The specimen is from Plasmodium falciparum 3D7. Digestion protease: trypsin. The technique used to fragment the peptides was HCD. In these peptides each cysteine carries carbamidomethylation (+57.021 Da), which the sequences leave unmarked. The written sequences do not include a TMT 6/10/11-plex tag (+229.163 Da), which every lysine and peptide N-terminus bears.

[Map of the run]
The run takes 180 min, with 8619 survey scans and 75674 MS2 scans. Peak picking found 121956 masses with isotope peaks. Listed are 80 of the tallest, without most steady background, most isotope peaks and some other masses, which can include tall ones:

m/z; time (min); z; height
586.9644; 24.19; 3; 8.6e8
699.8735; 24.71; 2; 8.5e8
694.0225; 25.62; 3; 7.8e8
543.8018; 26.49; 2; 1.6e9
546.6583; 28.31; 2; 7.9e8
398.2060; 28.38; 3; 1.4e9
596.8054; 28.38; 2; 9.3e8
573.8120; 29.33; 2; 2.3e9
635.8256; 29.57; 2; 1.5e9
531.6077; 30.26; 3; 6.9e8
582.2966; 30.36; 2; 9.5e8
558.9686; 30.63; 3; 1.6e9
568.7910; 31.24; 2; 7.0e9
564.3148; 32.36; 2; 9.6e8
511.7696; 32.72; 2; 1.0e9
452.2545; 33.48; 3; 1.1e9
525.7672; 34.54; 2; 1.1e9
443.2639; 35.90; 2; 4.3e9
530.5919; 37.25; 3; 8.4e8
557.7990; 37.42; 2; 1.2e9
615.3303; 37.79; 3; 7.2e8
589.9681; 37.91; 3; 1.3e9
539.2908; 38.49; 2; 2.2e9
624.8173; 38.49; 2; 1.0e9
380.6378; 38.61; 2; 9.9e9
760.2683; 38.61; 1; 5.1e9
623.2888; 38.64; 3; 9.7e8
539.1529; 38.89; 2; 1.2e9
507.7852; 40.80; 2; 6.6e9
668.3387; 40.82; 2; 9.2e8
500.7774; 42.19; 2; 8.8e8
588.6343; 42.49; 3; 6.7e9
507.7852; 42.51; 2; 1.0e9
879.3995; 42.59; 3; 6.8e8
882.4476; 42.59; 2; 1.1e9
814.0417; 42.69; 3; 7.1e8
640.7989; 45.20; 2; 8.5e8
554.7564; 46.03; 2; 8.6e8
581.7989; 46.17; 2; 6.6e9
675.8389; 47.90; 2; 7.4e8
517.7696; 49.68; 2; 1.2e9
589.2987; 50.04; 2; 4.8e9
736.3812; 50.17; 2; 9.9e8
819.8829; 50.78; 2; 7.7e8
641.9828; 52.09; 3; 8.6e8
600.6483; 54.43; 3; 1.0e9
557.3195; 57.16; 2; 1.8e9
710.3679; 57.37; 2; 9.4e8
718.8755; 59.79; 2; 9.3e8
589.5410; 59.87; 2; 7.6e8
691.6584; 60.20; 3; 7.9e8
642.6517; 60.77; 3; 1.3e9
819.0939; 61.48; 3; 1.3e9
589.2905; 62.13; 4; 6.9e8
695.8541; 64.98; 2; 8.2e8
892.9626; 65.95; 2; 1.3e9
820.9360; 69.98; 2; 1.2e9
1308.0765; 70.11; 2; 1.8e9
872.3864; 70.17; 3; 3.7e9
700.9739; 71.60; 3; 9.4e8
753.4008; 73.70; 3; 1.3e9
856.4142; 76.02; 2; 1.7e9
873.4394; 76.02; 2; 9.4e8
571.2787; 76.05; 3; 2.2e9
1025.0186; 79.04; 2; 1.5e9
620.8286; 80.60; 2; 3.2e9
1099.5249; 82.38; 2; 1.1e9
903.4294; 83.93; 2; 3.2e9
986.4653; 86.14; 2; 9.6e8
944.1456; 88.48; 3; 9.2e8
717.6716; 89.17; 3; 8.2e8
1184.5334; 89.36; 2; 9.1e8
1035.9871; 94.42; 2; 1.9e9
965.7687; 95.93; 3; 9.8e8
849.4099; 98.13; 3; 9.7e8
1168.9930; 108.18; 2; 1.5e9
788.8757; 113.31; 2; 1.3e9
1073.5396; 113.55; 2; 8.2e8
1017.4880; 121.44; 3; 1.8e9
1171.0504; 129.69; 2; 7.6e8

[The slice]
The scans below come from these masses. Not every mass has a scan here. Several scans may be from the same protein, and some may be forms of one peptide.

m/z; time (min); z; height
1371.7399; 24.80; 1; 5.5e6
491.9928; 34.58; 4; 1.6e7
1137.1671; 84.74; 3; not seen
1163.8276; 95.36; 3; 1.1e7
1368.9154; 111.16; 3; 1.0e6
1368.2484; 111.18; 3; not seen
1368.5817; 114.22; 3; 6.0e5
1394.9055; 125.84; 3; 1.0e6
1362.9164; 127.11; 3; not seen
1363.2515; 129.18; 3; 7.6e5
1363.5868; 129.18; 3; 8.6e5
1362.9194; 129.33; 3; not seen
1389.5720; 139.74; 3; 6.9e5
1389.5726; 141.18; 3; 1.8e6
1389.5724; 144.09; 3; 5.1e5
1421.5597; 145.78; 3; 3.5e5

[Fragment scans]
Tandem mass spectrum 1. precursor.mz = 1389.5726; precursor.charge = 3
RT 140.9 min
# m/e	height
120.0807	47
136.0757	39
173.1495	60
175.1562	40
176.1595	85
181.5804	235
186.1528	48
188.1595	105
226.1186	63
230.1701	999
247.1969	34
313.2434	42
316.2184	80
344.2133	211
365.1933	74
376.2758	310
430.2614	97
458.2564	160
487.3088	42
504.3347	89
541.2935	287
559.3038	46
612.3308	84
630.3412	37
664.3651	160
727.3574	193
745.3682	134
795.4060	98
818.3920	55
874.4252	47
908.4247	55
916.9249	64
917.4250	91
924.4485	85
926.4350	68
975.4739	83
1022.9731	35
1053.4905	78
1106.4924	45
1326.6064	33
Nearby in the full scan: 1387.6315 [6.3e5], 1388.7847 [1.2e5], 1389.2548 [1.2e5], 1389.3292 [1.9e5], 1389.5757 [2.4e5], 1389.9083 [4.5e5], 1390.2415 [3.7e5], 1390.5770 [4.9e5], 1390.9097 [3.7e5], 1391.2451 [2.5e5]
Top hit: NNTADFT(ph)PQRY(ph)DT(ph)DQTINFECIEEMCQK 0.30 / NNTADFT(ph)PQRYDT(ph)DQT(ph)INFECIEEMCQK 0.25 / NNTADFT(ph)PQRY(ph)DTDQT(ph)INFECIEEMCQK 0.25
The fragments leave the site open.
Source protein: Sodium/hydrogen exchanger (PF3D7_1303500, Q8IET0)
Peak annotations, taking the likeliest candidate:
120.0807  imm F
136.0757  imm Y
226.1186  internal PQ
230.1701  cleaved tag
316.2184  a1
344.2133  b1
376.2758  y1
430.2614  a2
458.2564  b2
487.3088  y2-NH3
504.3347  y2
541.2935  b3-H2O
559.3038  b3
612.3308  b4-H2O
630.3412  b4
664.3651  y3
727.3574  b5-H2O
745.3682  b5
795.4060  y4
874.4252  b6-H2O
924.4485  y5
975.4739  b7-H3PO4
1053.4905  y6
1326.6064  y8

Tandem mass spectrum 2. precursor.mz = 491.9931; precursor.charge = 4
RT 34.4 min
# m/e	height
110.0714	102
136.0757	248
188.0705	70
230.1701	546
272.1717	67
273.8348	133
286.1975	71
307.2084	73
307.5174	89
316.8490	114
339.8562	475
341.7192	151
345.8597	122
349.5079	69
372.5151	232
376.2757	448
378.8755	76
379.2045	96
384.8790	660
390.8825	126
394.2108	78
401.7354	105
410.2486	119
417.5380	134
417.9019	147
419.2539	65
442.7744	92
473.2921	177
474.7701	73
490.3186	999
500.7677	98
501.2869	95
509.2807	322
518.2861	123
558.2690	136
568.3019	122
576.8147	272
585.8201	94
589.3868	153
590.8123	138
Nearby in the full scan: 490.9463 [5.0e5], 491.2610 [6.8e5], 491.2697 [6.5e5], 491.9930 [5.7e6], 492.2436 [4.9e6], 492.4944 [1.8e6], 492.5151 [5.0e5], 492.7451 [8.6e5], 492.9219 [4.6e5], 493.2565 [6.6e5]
Top hit: RARS(ph)HES(ph)YVNK 0.65 / RARS(ph)HESY(ph)VNK 0.30
The fragments leave the site open.
Source protein: Sodium/hydrogen exchanger (PF3D7_1303500, Q8IET0)
Peak annotations, taking the likeliest candidate:
110.0714  imm H
136.0757  imm Y
230.1701  cleaved tag
307.2084  b3²⁺
341.7192  b4-H3PO4²⁺
349.5079  b6³⁺
376.2757  y1
410.2486  b5-H3PO4²⁺
473.2921  y2-NH3
474.7701  b6-H3PO4²⁺
490.3186  y2
558.2690  b7-H3PO4²⁺
589.3868  y3

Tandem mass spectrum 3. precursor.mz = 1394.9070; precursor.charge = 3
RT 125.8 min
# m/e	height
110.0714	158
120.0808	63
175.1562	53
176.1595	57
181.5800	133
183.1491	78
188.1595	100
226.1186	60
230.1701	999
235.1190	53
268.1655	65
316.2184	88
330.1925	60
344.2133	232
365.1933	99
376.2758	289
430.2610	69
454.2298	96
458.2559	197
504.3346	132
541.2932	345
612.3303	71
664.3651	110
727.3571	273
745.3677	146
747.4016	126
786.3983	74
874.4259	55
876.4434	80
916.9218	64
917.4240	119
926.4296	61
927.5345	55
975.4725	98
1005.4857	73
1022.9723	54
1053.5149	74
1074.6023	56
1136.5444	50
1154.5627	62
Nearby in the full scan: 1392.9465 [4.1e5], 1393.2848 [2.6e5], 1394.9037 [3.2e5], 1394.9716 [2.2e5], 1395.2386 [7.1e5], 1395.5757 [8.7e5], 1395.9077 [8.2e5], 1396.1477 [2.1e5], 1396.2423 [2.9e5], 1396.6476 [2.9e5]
Top hit: NNTADFT(ph)PQRY(ph)DT(ph)DQTINFECIEEM(ox)CQK 0.15 / NNTADFT(ph)PQRY(ph)DTDQT(ph)INFECIEEM(ox)CQK 0.15 / NNTADFT(ph)PQRYDT(ph)DQT(ph)INFECIEEM(ox)CQK 0.15 / NNT(ph)ADFTPQRY(ph)DT(ph)DQTINFECIEEM(ox)CQK 0.10
The fragments leave the site open.
Source protein: Sodium/hydrogen exchanger (PF3D7_1303500, Q8IET0), if the peptide is right
Peak annotations, taking the likeliest candidate:
120.0808  imm F
226.1186  internal PQ
230.1701  cleaved tag
316.2184  a1
344.2133  b1
376.2758  y1
430.2610  a2
458.2559  b2
504.3346  y2
541.2932  b3-H2O
612.3303  b4-H2O
664.3651  y3
727.3571  b5-H2O
745.3677  b5
747.4016  y4-CH4SO
874.4259  b6-H2O
876.4434  y5-CH4SO
975.4725  b7-H3PO4
1005.4857  y6-CH4SO

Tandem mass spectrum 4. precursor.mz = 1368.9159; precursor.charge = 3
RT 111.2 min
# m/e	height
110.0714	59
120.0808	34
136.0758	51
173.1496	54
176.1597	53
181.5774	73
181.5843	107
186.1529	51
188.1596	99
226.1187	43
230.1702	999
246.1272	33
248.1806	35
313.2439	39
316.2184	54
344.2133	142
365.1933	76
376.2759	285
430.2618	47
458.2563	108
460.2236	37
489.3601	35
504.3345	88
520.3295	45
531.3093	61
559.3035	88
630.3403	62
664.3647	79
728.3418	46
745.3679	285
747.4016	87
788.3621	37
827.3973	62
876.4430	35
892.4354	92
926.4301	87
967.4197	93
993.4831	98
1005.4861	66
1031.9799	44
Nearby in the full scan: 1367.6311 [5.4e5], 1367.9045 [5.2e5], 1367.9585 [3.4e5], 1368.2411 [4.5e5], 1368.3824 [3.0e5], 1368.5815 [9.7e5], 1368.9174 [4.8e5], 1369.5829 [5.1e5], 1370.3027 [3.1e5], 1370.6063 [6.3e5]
Top hit: NNTADFTPQRY(ph)DTDQT(ph)INFECIEEM(ox)CQK isolated at M+2 0.25 / NNTADFTPQRYDT(ph)DQT(ph)INFECIEEM(ox)CQK isolated at M+2 0.25 / NNTADFTPQRY(ph)DT(ph)DQTINFECIEEM(ox)CQK isolated at M+2 0.20 / NNTADFT(ph)PQRYDT(ph)DQTINFECIEEM(ox)CQK isolated at M+2 0.05
The fragments leave the site open.
Source protein: Sodium/hydrogen exchanger (PF3D7_1303500, Q8IET0), if the peptide is right
Peak annotations, taking the likeliest candidate:
120.0808  imm F
136.0758  imm Y
226.1187  internal PQ
230.1702  cleaved tag
316.2184  a1
344.2133  b1
376.2759  y1
430.2618  a2
458.2563  b2
504.3345  y2
531.3093  a3
559.3035  b3
630.3403  b4
664.3647  y3
728.3418  b5-NH3
745.3679  b5
747.4016  y4-CH4SO
876.4430  y5-CH4SO
892.4354  b6
993.4831  b7
1005.4861  y6-CH4SO

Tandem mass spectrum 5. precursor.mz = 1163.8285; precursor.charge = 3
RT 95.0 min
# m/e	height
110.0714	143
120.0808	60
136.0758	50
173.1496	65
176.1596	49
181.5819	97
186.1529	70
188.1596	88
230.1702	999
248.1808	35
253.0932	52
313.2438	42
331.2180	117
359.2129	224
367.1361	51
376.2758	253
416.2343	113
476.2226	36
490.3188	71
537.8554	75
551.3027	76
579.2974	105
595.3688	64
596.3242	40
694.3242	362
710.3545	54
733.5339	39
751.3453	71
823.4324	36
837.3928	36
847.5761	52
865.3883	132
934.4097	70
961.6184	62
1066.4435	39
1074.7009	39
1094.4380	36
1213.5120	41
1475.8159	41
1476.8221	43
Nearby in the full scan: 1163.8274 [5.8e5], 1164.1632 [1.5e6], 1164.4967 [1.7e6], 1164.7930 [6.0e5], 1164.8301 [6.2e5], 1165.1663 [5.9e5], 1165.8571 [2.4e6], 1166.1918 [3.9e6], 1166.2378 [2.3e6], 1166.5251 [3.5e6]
Top hit: EGYDGNS(ph)CFS(ph)S(ph)NNIGNDDINNKK 0.95
Source protein: Sodium/hydrogen exchanger (PF3D7_1303500, Q8IET0)
Peak annotations:
120.0808  imm F
136.0758  imm Y
230.1702  cleaved tag
331.2180  a1
359.2129  b1
376.2758  y1
416.2343  b2
537.8554  y5²⁺
551.3027  a3
579.2974  b3
595.3688  y6²⁺
694.3242  b4
733.5339  y2
751.3453  b5
837.3928  a6
847.5761  y3
865.3883  b6
934.4097  b7-H3PO4
961.6184  y4
1074.7009  y5
1094.4380  b8-H3PO4
1475.8159  y9
1476.8221  y9 M+1

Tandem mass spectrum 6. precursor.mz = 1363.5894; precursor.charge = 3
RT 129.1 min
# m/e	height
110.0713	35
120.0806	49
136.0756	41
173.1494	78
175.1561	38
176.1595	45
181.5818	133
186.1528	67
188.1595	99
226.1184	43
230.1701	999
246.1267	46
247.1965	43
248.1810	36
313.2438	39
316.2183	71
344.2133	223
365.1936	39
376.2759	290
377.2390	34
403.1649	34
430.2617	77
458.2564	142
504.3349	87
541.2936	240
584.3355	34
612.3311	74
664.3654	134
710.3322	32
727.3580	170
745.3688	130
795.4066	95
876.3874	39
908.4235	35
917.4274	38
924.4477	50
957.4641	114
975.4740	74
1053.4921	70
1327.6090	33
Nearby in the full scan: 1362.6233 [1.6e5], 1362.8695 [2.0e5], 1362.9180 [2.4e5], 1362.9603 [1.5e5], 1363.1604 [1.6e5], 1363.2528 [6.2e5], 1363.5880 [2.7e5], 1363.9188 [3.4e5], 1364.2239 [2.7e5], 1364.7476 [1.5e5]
Top hit: NNTADFT(ph)PQRYDT(ph)DQTINFECIEEMCQK isolated at M+2 0.25 / NNTADFT(ph)PQRY(ph)DTDQTINFECIEEMCQK isolated at M+2 0.20 / NNTADFT(ph)PQRYDTDQT(ph)INFECIEEMCQK isolated at M+2 0.15 / NNT(ph)ADFTPQRYDT(ph)DQTINFECIEEMCQK isolated at M+2 0.10
The fragments leave the site open.
Source protein: Sodium/hydrogen exchanger (PF3D7_1303500, Q8IET0), if the peptide is right
Peak annotations, taking the likeliest candidate:
120.0806  imm F
136.0756  imm Y
226.1184  internal PQ
230.1701  cleaved tag
316.2183  a1
344.2133  b1
376.2759  y1
403.1649  internal ECI
430.2617  a2
458.2564  b2
504.3349  y2
541.2936  b3-H2O
612.3311  b4-H2O
664.3654  y3
727.3580  b5-H2O
745.3688  b5
795.4066  y4
924.4477  y5
975.4740  b7-H3PO4
1053.4921  y6

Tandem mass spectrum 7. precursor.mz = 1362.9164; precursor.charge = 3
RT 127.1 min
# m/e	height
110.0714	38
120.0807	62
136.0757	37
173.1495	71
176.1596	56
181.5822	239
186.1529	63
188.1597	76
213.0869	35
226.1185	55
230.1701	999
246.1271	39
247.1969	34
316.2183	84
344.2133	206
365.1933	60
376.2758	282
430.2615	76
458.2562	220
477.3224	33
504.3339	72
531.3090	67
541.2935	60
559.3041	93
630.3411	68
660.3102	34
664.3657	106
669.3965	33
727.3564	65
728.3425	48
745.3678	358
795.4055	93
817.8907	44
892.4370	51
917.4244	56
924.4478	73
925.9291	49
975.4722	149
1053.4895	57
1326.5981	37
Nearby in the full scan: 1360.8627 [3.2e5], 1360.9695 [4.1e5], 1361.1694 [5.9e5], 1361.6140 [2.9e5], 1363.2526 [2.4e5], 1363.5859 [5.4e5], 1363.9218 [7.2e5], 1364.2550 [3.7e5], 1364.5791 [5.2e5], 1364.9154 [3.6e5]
Top hit: NNTADFT(ph)PQRYDTDQT(ph)INFECIEEMCQK 0.95 / NNTADFT(ph)PQRYDT(ph)DQTINFECIEEMCQK 0.05
The fragments leave the site open.
Source protein: Sodium/hydrogen exchanger (PF3D7_1303500, Q8IET0)
Peak annotations, taking the likeliest candidate:
120.0807  imm F
136.0757  imm Y
226.1185  internal PQ
230.1701  cleaved tag
316.2183  a1
344.2133  b1
376.2758  y1
430.2615  a2
458.2562  b2
504.3339  y2
531.3090  a3
541.2935  b3-H2O
559.3041  b3
630.3411  b4
660.3102  internal PQRYD
664.3657  y3
727.3564  b5-H2O
728.3425  b5-NH3
745.3678  b5
795.4055  y4
817.8907  b12-H3PO4²⁺
892.4370  b6
924.4478  y5
925.9291  b14-H3PO4²⁺
975.4722  b7-H3PO4
1053.4895  y6
1326.5981  y8

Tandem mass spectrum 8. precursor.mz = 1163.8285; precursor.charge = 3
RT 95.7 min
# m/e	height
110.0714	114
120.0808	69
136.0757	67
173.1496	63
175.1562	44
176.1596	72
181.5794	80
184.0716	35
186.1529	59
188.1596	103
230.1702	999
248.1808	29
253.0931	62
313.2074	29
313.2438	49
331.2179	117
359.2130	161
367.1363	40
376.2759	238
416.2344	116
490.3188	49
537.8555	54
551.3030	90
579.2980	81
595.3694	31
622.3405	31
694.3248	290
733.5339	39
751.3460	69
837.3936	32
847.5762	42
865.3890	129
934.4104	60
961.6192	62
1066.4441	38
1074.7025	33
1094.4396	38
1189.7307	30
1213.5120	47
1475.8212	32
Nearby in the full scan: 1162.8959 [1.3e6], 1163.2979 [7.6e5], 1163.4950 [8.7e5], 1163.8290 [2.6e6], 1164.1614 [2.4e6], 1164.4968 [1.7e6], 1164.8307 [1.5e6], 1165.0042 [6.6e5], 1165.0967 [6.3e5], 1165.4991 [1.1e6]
The same precursor as scan 5. The peaks in common include scan 5's y1, y2, y3, y4, y5, y5²⁺, y6²⁺ and y9.
Top hit: EGYDGNS(ph)CFS(ph)S(ph)NNIGNDDINNKK 0.95
Source protein: Sodium/hydrogen exchanger (PF3D7_1303500, Q8IET0)
Peak annotations:
120.0808  imm F
136.0757  imm Y
230.1702  cleaved tag
331.2179  a1
359.2130  b1
376.2759  y1
416.2344  b2
537.8555  y5²⁺
551.3030  a3
579.2980  b3
595.3694  y6²⁺
694.3248  b4
733.5339  y2
751.3460  b5
837.3936  a6
847.5762  y3
865.3890  b6
934.4104  b7-H3PO4
961.6192  y4
1074.7025  y5
1094.4396  b8-H3PO4
1189.7307  y6
1475.8212  y9

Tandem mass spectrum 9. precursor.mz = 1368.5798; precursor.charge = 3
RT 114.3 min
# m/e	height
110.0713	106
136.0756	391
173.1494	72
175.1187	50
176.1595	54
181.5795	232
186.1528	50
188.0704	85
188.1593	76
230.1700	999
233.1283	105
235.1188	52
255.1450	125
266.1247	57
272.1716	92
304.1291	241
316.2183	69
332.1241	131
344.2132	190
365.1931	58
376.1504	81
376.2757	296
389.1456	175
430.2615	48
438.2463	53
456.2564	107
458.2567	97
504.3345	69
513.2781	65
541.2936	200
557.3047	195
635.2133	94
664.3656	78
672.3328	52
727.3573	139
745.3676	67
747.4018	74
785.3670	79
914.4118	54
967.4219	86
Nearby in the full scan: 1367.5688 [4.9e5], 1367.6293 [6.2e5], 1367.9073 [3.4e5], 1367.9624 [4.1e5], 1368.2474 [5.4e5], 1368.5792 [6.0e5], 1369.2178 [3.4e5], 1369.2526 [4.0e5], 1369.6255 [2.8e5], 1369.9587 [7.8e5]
Top hit: NNT(ph)ADFT(ph)PQRYDTDQTINFECIEEM(ox)CQK isolated at M+1 0.30 / NNTADFT(ph)PQRYDT(ph)DQTINFECIEEM(ox)CQK isolated at M+1 0.15 / NNTADFT(ph)PQRY(ph)DTDQTINFECIEEM(ox)CQK isolated at M+1 0.10 / NNT(ph)ADFTPQRY(ph)DTDQTINFECIEEM(ox)CQK isolated at M+1 0.10
The fragments leave the site open.
Source protein: Sodium/hydrogen exchanger (PF3D7_1303500, Q8IET0), if the peptide is right
Peak annotations, taking the likeliest candidate:
136.0756  imm Y
230.1700  cleaved tag
316.2183  a1
344.2132  b1
376.2757  y1
430.2615  a2
458.2567  b2
504.3345  y2
541.2936  b3-H3PO4
664.3656  y3
727.3573  b5-H3PO4
747.4018  y4-CH4SO
914.4118  y12-H2O²⁺

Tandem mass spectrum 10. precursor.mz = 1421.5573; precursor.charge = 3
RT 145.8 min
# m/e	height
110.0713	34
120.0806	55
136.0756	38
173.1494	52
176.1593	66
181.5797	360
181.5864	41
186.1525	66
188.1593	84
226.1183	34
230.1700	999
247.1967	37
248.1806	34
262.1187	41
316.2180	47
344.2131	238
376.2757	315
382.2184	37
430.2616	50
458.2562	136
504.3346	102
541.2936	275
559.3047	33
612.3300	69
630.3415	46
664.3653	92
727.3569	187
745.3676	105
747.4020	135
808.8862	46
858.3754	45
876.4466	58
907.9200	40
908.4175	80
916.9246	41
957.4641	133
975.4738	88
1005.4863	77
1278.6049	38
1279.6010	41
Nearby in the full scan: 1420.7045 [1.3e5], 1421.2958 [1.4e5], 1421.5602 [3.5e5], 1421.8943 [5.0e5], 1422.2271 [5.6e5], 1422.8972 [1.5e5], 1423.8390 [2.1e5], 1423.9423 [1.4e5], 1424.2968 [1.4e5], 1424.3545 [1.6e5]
Compared with scan 7, this peptide measures about 175.92 Da heavier. Recurring here: that scan's b1, b2, b3, b4, b5, y1, y2 and y3.
Top hit: NNTADFT(ph)PQRY(ph)DT(ph)DQT(ph)INFECIEEM(ox)CQK 0.80
Source protein: Sodium/hydrogen exchanger (PF3D7_1303500, Q8IET0), if the peptide is right
Peak annotations:
120.0806  imm F
136.0756  imm Y
226.1183  internal PQ
230.1700  cleaved tag
262.1187  internal NF
316.2180  a1
344.2131  b1
376.2757  y1
382.2184  internal PQR
430.2616  a2
458.2562  b2
504.3346  y2
541.2936  b3-H2O
559.3047  b3
612.3300  b4-H2O
630.3415  b4
664.3653  y3
727.3569  b5-H2O
745.3676  b5
747.4020  y4-CH4SO
858.3754  y11-NH3²⁺
876.4466  y5-CH4SO
975.4738  b7-H3PO4
1005.4863  y6-CH4SO
1278.6049  y8-CH4SO
1279.6010  y8-CH4SO M+1

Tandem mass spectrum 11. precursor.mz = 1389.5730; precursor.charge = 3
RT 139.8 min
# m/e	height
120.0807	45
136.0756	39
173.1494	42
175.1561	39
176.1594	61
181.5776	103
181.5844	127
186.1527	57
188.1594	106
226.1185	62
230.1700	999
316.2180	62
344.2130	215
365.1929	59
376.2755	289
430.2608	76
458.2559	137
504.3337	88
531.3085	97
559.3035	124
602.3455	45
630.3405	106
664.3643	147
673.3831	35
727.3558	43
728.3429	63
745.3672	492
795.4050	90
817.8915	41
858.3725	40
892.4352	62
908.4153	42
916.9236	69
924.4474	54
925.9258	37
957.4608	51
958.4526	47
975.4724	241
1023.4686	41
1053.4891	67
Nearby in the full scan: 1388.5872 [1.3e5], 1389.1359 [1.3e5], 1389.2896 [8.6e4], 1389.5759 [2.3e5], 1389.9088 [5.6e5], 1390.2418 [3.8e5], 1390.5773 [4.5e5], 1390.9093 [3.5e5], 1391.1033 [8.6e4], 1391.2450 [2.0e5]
Relative to scan 7, this peptide measures about 79.97 Da heavier. The peaks in common include scan 7's b5, b6, y1, y2, y3, y4, y5 and y6.
Top hit: NNTADFT(ph)PQRYDT(ph)DQT(ph)INFECIEEMCQK 0.85 / NNTADFT(ph)PQRY(ph)DT(ph)DQTINFECIEEMCQK 0.05 / NNTADFT(ph)PQRY(ph)DTDQT(ph)INFECIEEMCQK 0.05
The fragments leave the site open.
Source protein: Sodium/hydrogen exchanger (PF3D7_1303500, Q8IET0)
Peak annotations, taking the likeliest candidate:
120.0807  imm F
136.0756  imm Y
226.1185  internal PQ
230.1700  cleaved tag
316.2180  a1
344.2130  b1
376.2755  y1
430.2608  a2
458.2559  b2
504.3337  y2
531.3085  a3
559.3035  b3
602.3455  a4
630.3405  b4
664.3643  y3
727.3558  b5-H2O
728.3429  b5-NH3
745.3672  b5
795.4050  y4
817.8915  b12-H3PO4²⁺
858.3725  b12-NH3²⁺
892.4352  b6
924.4474  y5
975.4724  b7-H3PO4
1053.4891  y6

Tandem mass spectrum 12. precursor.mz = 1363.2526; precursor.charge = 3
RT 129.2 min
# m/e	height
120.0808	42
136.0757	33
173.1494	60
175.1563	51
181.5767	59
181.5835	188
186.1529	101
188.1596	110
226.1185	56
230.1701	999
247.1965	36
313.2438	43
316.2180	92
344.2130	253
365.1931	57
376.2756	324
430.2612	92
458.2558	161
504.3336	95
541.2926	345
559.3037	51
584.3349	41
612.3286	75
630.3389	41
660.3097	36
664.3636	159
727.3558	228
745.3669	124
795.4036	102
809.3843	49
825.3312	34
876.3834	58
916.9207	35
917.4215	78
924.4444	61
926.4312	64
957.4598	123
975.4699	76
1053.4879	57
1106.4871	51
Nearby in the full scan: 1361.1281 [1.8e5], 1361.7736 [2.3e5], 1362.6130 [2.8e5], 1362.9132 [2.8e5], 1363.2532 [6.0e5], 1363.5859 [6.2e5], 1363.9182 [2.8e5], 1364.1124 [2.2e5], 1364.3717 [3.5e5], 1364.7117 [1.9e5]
Top hit: NNTADFT(ph)PQRYDT(ph)DQTINFECIEEMCQK isolated at M+1 0.35 / NNTADFT(ph)PQRY(ph)DTDQTINFECIEEMCQK isolated at M+1 0.25 / NNTADFT(ph)PQRYDTDQT(ph)INFECIEEMCQK isolated at M+1 0.20
The fragments leave the site open.
Source protein: Sodium/hydrogen exchanger (PF3D7_1303500, Q8IET0), if the peptide is right
Peak annotations, taking the likeliest candidate:
120.0808  imm F
136.0757  imm Y
226.1185  internal PQ
230.1701  cleaved tag
316.2180  a1
344.2130  b1
376.2756  y1
430.2612  a2
458.2558  b2
504.3336  y2
541.2926  b3-H2O
559.3037  b3
612.3286  b4-H2O
630.3389  b4
660.3097  internal PQRYD
664.3636  y3
727.3558  b5-H2O
745.3669  b5
795.4036  y4
924.4444  y5
975.4699  b7-H3PO4
1053.4879  y6

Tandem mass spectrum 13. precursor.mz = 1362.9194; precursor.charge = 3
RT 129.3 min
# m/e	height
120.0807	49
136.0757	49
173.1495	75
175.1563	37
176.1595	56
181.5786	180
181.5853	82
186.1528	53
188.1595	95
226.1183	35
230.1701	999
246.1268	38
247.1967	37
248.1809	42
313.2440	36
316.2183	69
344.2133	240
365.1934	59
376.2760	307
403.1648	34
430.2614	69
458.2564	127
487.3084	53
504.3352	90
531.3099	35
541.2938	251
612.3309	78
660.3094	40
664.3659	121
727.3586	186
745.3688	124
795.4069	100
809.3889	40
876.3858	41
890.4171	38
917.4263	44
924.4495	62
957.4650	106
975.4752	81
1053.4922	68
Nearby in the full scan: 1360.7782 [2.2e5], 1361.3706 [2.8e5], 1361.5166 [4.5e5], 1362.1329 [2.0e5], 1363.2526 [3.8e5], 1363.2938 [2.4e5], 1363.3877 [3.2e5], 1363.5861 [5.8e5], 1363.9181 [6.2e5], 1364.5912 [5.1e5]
Top hit: NNTADFT(ph)PQRYDT(ph)DQTINFECIEEMCQK 0.25 / NNTADFT(ph)PQRY(ph)DTDQTINFECIEEMCQK 0.20 / NNTADFT(ph)PQRYDTDQT(ph)INFECIEEMCQK 0.15 / NNT(ph)ADFTPQRYDT(ph)DQTINFECIEEMCQK 0.10
The fragments leave the site open.
Source protein: Sodium/hydrogen exchanger (PF3D7_1303500, Q8IET0), if the peptide is right
Peak annotations, taking the likeliest candidate:
120.0807  imm F
136.0757  imm Y
226.1183  internal PQ
230.1701  cleaved tag
316.2183  a1
344.2133  b1
376.2760  y1
403.1648  internal ECI
430.2614  a2
458.2564  b2
487.3084  y2-NH3
504.3352  y2
531.3099  a3
541.2938  b3-H2O
612.3309  b4-H2O
660.3094  internal PQRYD
664.3659  y3
727.3586  b5-H2O
745.3688  b5
795.4069  y4
924.4495  y5
975.4752  b7-H3PO4
1053.4922  y6

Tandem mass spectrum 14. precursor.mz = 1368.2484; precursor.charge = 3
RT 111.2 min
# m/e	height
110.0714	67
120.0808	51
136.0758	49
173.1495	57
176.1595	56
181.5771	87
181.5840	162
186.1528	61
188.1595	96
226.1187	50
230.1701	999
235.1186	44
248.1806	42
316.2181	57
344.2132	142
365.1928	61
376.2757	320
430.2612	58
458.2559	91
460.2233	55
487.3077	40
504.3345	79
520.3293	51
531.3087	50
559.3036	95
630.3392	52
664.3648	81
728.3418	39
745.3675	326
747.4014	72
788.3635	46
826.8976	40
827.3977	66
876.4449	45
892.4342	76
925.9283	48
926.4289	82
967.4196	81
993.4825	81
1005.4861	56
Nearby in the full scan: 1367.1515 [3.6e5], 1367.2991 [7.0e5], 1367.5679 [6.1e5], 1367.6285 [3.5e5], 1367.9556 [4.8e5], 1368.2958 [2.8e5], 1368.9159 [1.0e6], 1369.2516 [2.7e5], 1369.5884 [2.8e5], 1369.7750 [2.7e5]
Against scan 7, this peptide measures about 16.00 Da heavier. The peaks in common include scan 7's b2, b3, b4, b5, b6, y1, y2 and y3.
Top hit: NNTADFTPQRYDT(ph)DQT(ph)INFECIEEM(ox)CQK 0.75 / NNTADFT(ph)PQRYDTDQT(ph)INFECIEEM(ox)CQK 0.10
The fragments leave the site open.
Source protein: Sodium/hydrogen exchanger (PF3D7_1303500, Q8IET0), if the peptide is right
Peak annotations, taking the likeliest candidate:
120.0808  imm F
136.0758  imm Y
226.1187  internal PQ
230.1701  cleaved tag
316.2181  a1
344.2132  b1
376.2757  y1
430.2612  a2
458.2559  b2
487.3077  y2-NH3
504.3345  y2
531.3087  a3
559.3036  b3
630.3392  b4
664.3648  y3
728.3418  b5-NH3
745.3675  b5
747.4014  y4-CH4SO
826.8976  b12²⁺
827.3977  b12²⁺ M+1
876.4449  y5-CH4SO
892.4342  b6
925.9283  b14-H3PO4²⁺
926.4289  b14-H3PO4²⁺ M+1
993.4825  b7
1005.4861  y6-CH4SO

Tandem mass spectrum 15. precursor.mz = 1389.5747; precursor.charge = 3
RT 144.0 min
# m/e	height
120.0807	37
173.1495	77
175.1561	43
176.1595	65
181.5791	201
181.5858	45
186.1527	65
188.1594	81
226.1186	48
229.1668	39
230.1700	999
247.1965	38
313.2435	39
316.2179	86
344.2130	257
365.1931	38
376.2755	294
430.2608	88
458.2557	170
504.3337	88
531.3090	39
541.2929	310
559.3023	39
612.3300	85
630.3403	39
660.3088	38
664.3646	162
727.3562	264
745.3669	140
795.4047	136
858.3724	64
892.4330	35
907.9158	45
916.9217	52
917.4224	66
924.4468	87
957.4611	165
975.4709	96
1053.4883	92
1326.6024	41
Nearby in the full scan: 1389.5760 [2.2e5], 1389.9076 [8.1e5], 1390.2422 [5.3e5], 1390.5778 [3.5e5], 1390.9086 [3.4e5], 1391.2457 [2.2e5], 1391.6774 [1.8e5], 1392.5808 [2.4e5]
Top hit: NNTADFT(ph)PQRY(ph)DT(ph)DQTINFECIEEMCQK 0.35 / NNTADFT(ph)PQRYDT(ph)DQT(ph)INFECIEEMCQK 0.30 / NNTADFT(ph)PQRY(ph)DTDQT(ph)INFECIEEMCQK 0.30
The fragments leave the site open.
Source protein: Sodium/hydrogen exchanger (PF3D7_1303500, Q8IET0)
Peak annotations, taking the likeliest candidate:
120.0807  imm F
226.1186  internal PQ
230.1700  cleaved tag
316.2179  a1
344.2130  b1
376.2755  y1
430.2608  a2
458.2557  b2
504.3337  y2
531.3090  a3
541.2929  b3-H2O
559.3023  b3
612.3300  b4-H2O
630.3403  b4
664.3646  y3
727.3562  b5-H2O
745.3669  b5
795.4047  y4
892.4330  b6
924.4468  y5
975.4709  b7-H3PO4
1053.4883  y6
1326.6024  y8

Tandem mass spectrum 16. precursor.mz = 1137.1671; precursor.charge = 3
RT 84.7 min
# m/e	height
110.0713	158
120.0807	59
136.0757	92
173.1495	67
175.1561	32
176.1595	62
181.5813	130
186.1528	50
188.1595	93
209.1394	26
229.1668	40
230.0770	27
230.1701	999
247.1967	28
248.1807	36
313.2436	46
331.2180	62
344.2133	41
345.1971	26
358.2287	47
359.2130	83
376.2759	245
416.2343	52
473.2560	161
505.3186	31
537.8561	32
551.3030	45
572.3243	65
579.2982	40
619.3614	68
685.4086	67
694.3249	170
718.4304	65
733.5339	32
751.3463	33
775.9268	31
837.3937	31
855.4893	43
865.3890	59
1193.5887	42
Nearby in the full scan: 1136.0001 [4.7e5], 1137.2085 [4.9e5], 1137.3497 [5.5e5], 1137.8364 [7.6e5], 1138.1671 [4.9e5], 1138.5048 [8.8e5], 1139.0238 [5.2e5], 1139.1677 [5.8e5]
Top hit: EGYDGNS(ph)CFS(ph)SNNIGNDDINNKK 0.35 / EGYDGNS(ph)CFSS(ph)NNIGNDDINNKK 0.30 / EGYDGNSCFS(ph)S(ph)NNIGNDDINNKK 0.20
The fragments leave the site open.
Source protein: Sodium/hydrogen exchanger (PF3D7_1303500, Q8IET0)
Peak annotations, taking the likeliest candidate:
120.0807  imm F
136.0757  imm Y
230.1701  cleaved tag
331.2180  a1
359.2130  b1
376.2759  y1
416.2343  b2
537.8561  y5²⁺
551.3030  a3
579.2982  b3
694.3249  b4
733.5339  y2
751.3463  b5
837.3937  a6
865.3890  b6

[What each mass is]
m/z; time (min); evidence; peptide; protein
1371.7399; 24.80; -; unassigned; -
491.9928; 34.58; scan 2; RARS(ph)HES(ph)YVNK (site uncertain); Sodium/hydrogen exchanger (Q8IET0)
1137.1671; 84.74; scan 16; EGYDGNS(ph)CFS(ph)SNNIGNDDINNKK (site uncertain); Sodium/hydrogen exchanger (Q8IET0)
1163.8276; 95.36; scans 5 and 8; EGYDGNS(ph)CFS(ph)S(ph)NNIGNDDINNKK; Sodium/hydrogen exchanger (Q8IET0)
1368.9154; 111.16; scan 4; NNTADFTPQRY(ph)DTDQT(ph)INFECIEEM(ox)CQK isolated at M+2 (only a guess); Sodium/hydrogen exchanger (Q8IET0), if the peptide is right
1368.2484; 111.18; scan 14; NNTADFTPQRYDT(ph)DQT(ph)INFECIEEM(ox)CQK (uncertain); Sodium/hydrogen exchanger (Q8IET0), if the peptide is right
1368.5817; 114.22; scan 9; NNT(ph)ADFT(ph)PQRYDTDQTINFECIEEM(ox)CQK isolated at M+1 (only a guess); Sodium/hydrogen exchanger (Q8IET0), if the peptide is right
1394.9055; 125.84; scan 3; NNTADFT(ph)PQRY(ph)DT(ph)DQTINFECIEEM(ox)CQK (only a guess); Sodium/hydrogen exchanger (Q8IET0), if the peptide is right
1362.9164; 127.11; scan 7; NNTADFT(ph)PQRYDTDQT(ph)INFECIEEMCQK (site uncertain); Sodium/hydrogen exchanger (Q8IET0)
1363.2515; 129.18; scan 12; NNTADFT(ph)PQRYDT(ph)DQTINFECIEEMCQK isolated at M+1 (only a guess); Sodium/hydrogen exchanger (Q8IET0), if the peptide is right
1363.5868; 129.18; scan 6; NNTADFT(ph)PQRYDT(ph)DQTINFECIEEMCQK isolated at M+2 (only a guess); Sodium/hydrogen exchanger (Q8IET0), if the peptide is right
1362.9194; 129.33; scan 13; NNTADFT(ph)PQRYDT(ph)DQTINFECIEEMCQK (only a guess); Sodium/hydrogen exchanger (Q8IET0), if the peptide is right
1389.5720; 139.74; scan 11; NNTADFT(ph)PQRYDT(ph)DQT(ph)INFECIEEMCQK (site uncertain); Sodium/hydrogen exchanger (Q8IET0)
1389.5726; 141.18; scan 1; NNTADFT(ph)PQRY(ph)DT(ph)DQTINFECIEEMCQK (site uncertain); Sodium/hydrogen exchanger (Q8IET0)
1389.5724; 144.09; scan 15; NNTADFT(ph)PQRY(ph)DT(ph)DQTINFECIEEMCQK (site uncertain); Sodium/hydrogen exchanger (Q8IET0)
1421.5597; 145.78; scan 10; NNTADFT(ph)PQRY(ph)DT(ph)DQT(ph)INFECIEEM(ox)CQK (uncertain); Sodium/hydrogen exchanger (Q8IET0), if the peptide is right

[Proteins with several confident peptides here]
- Scans 1, 2, 5, 7, 8, 11, 15 and 16: 3 peptides of Sodium/hydrogen exchanger (PF3D7_1303500, Q8IET0). These scans cover residues 1549-1571, 1586-1613 and 1641-1651 of its 1920 residues. Scans 3, 4, 6, 9, 10, 12, 13 and 14 may belong here too.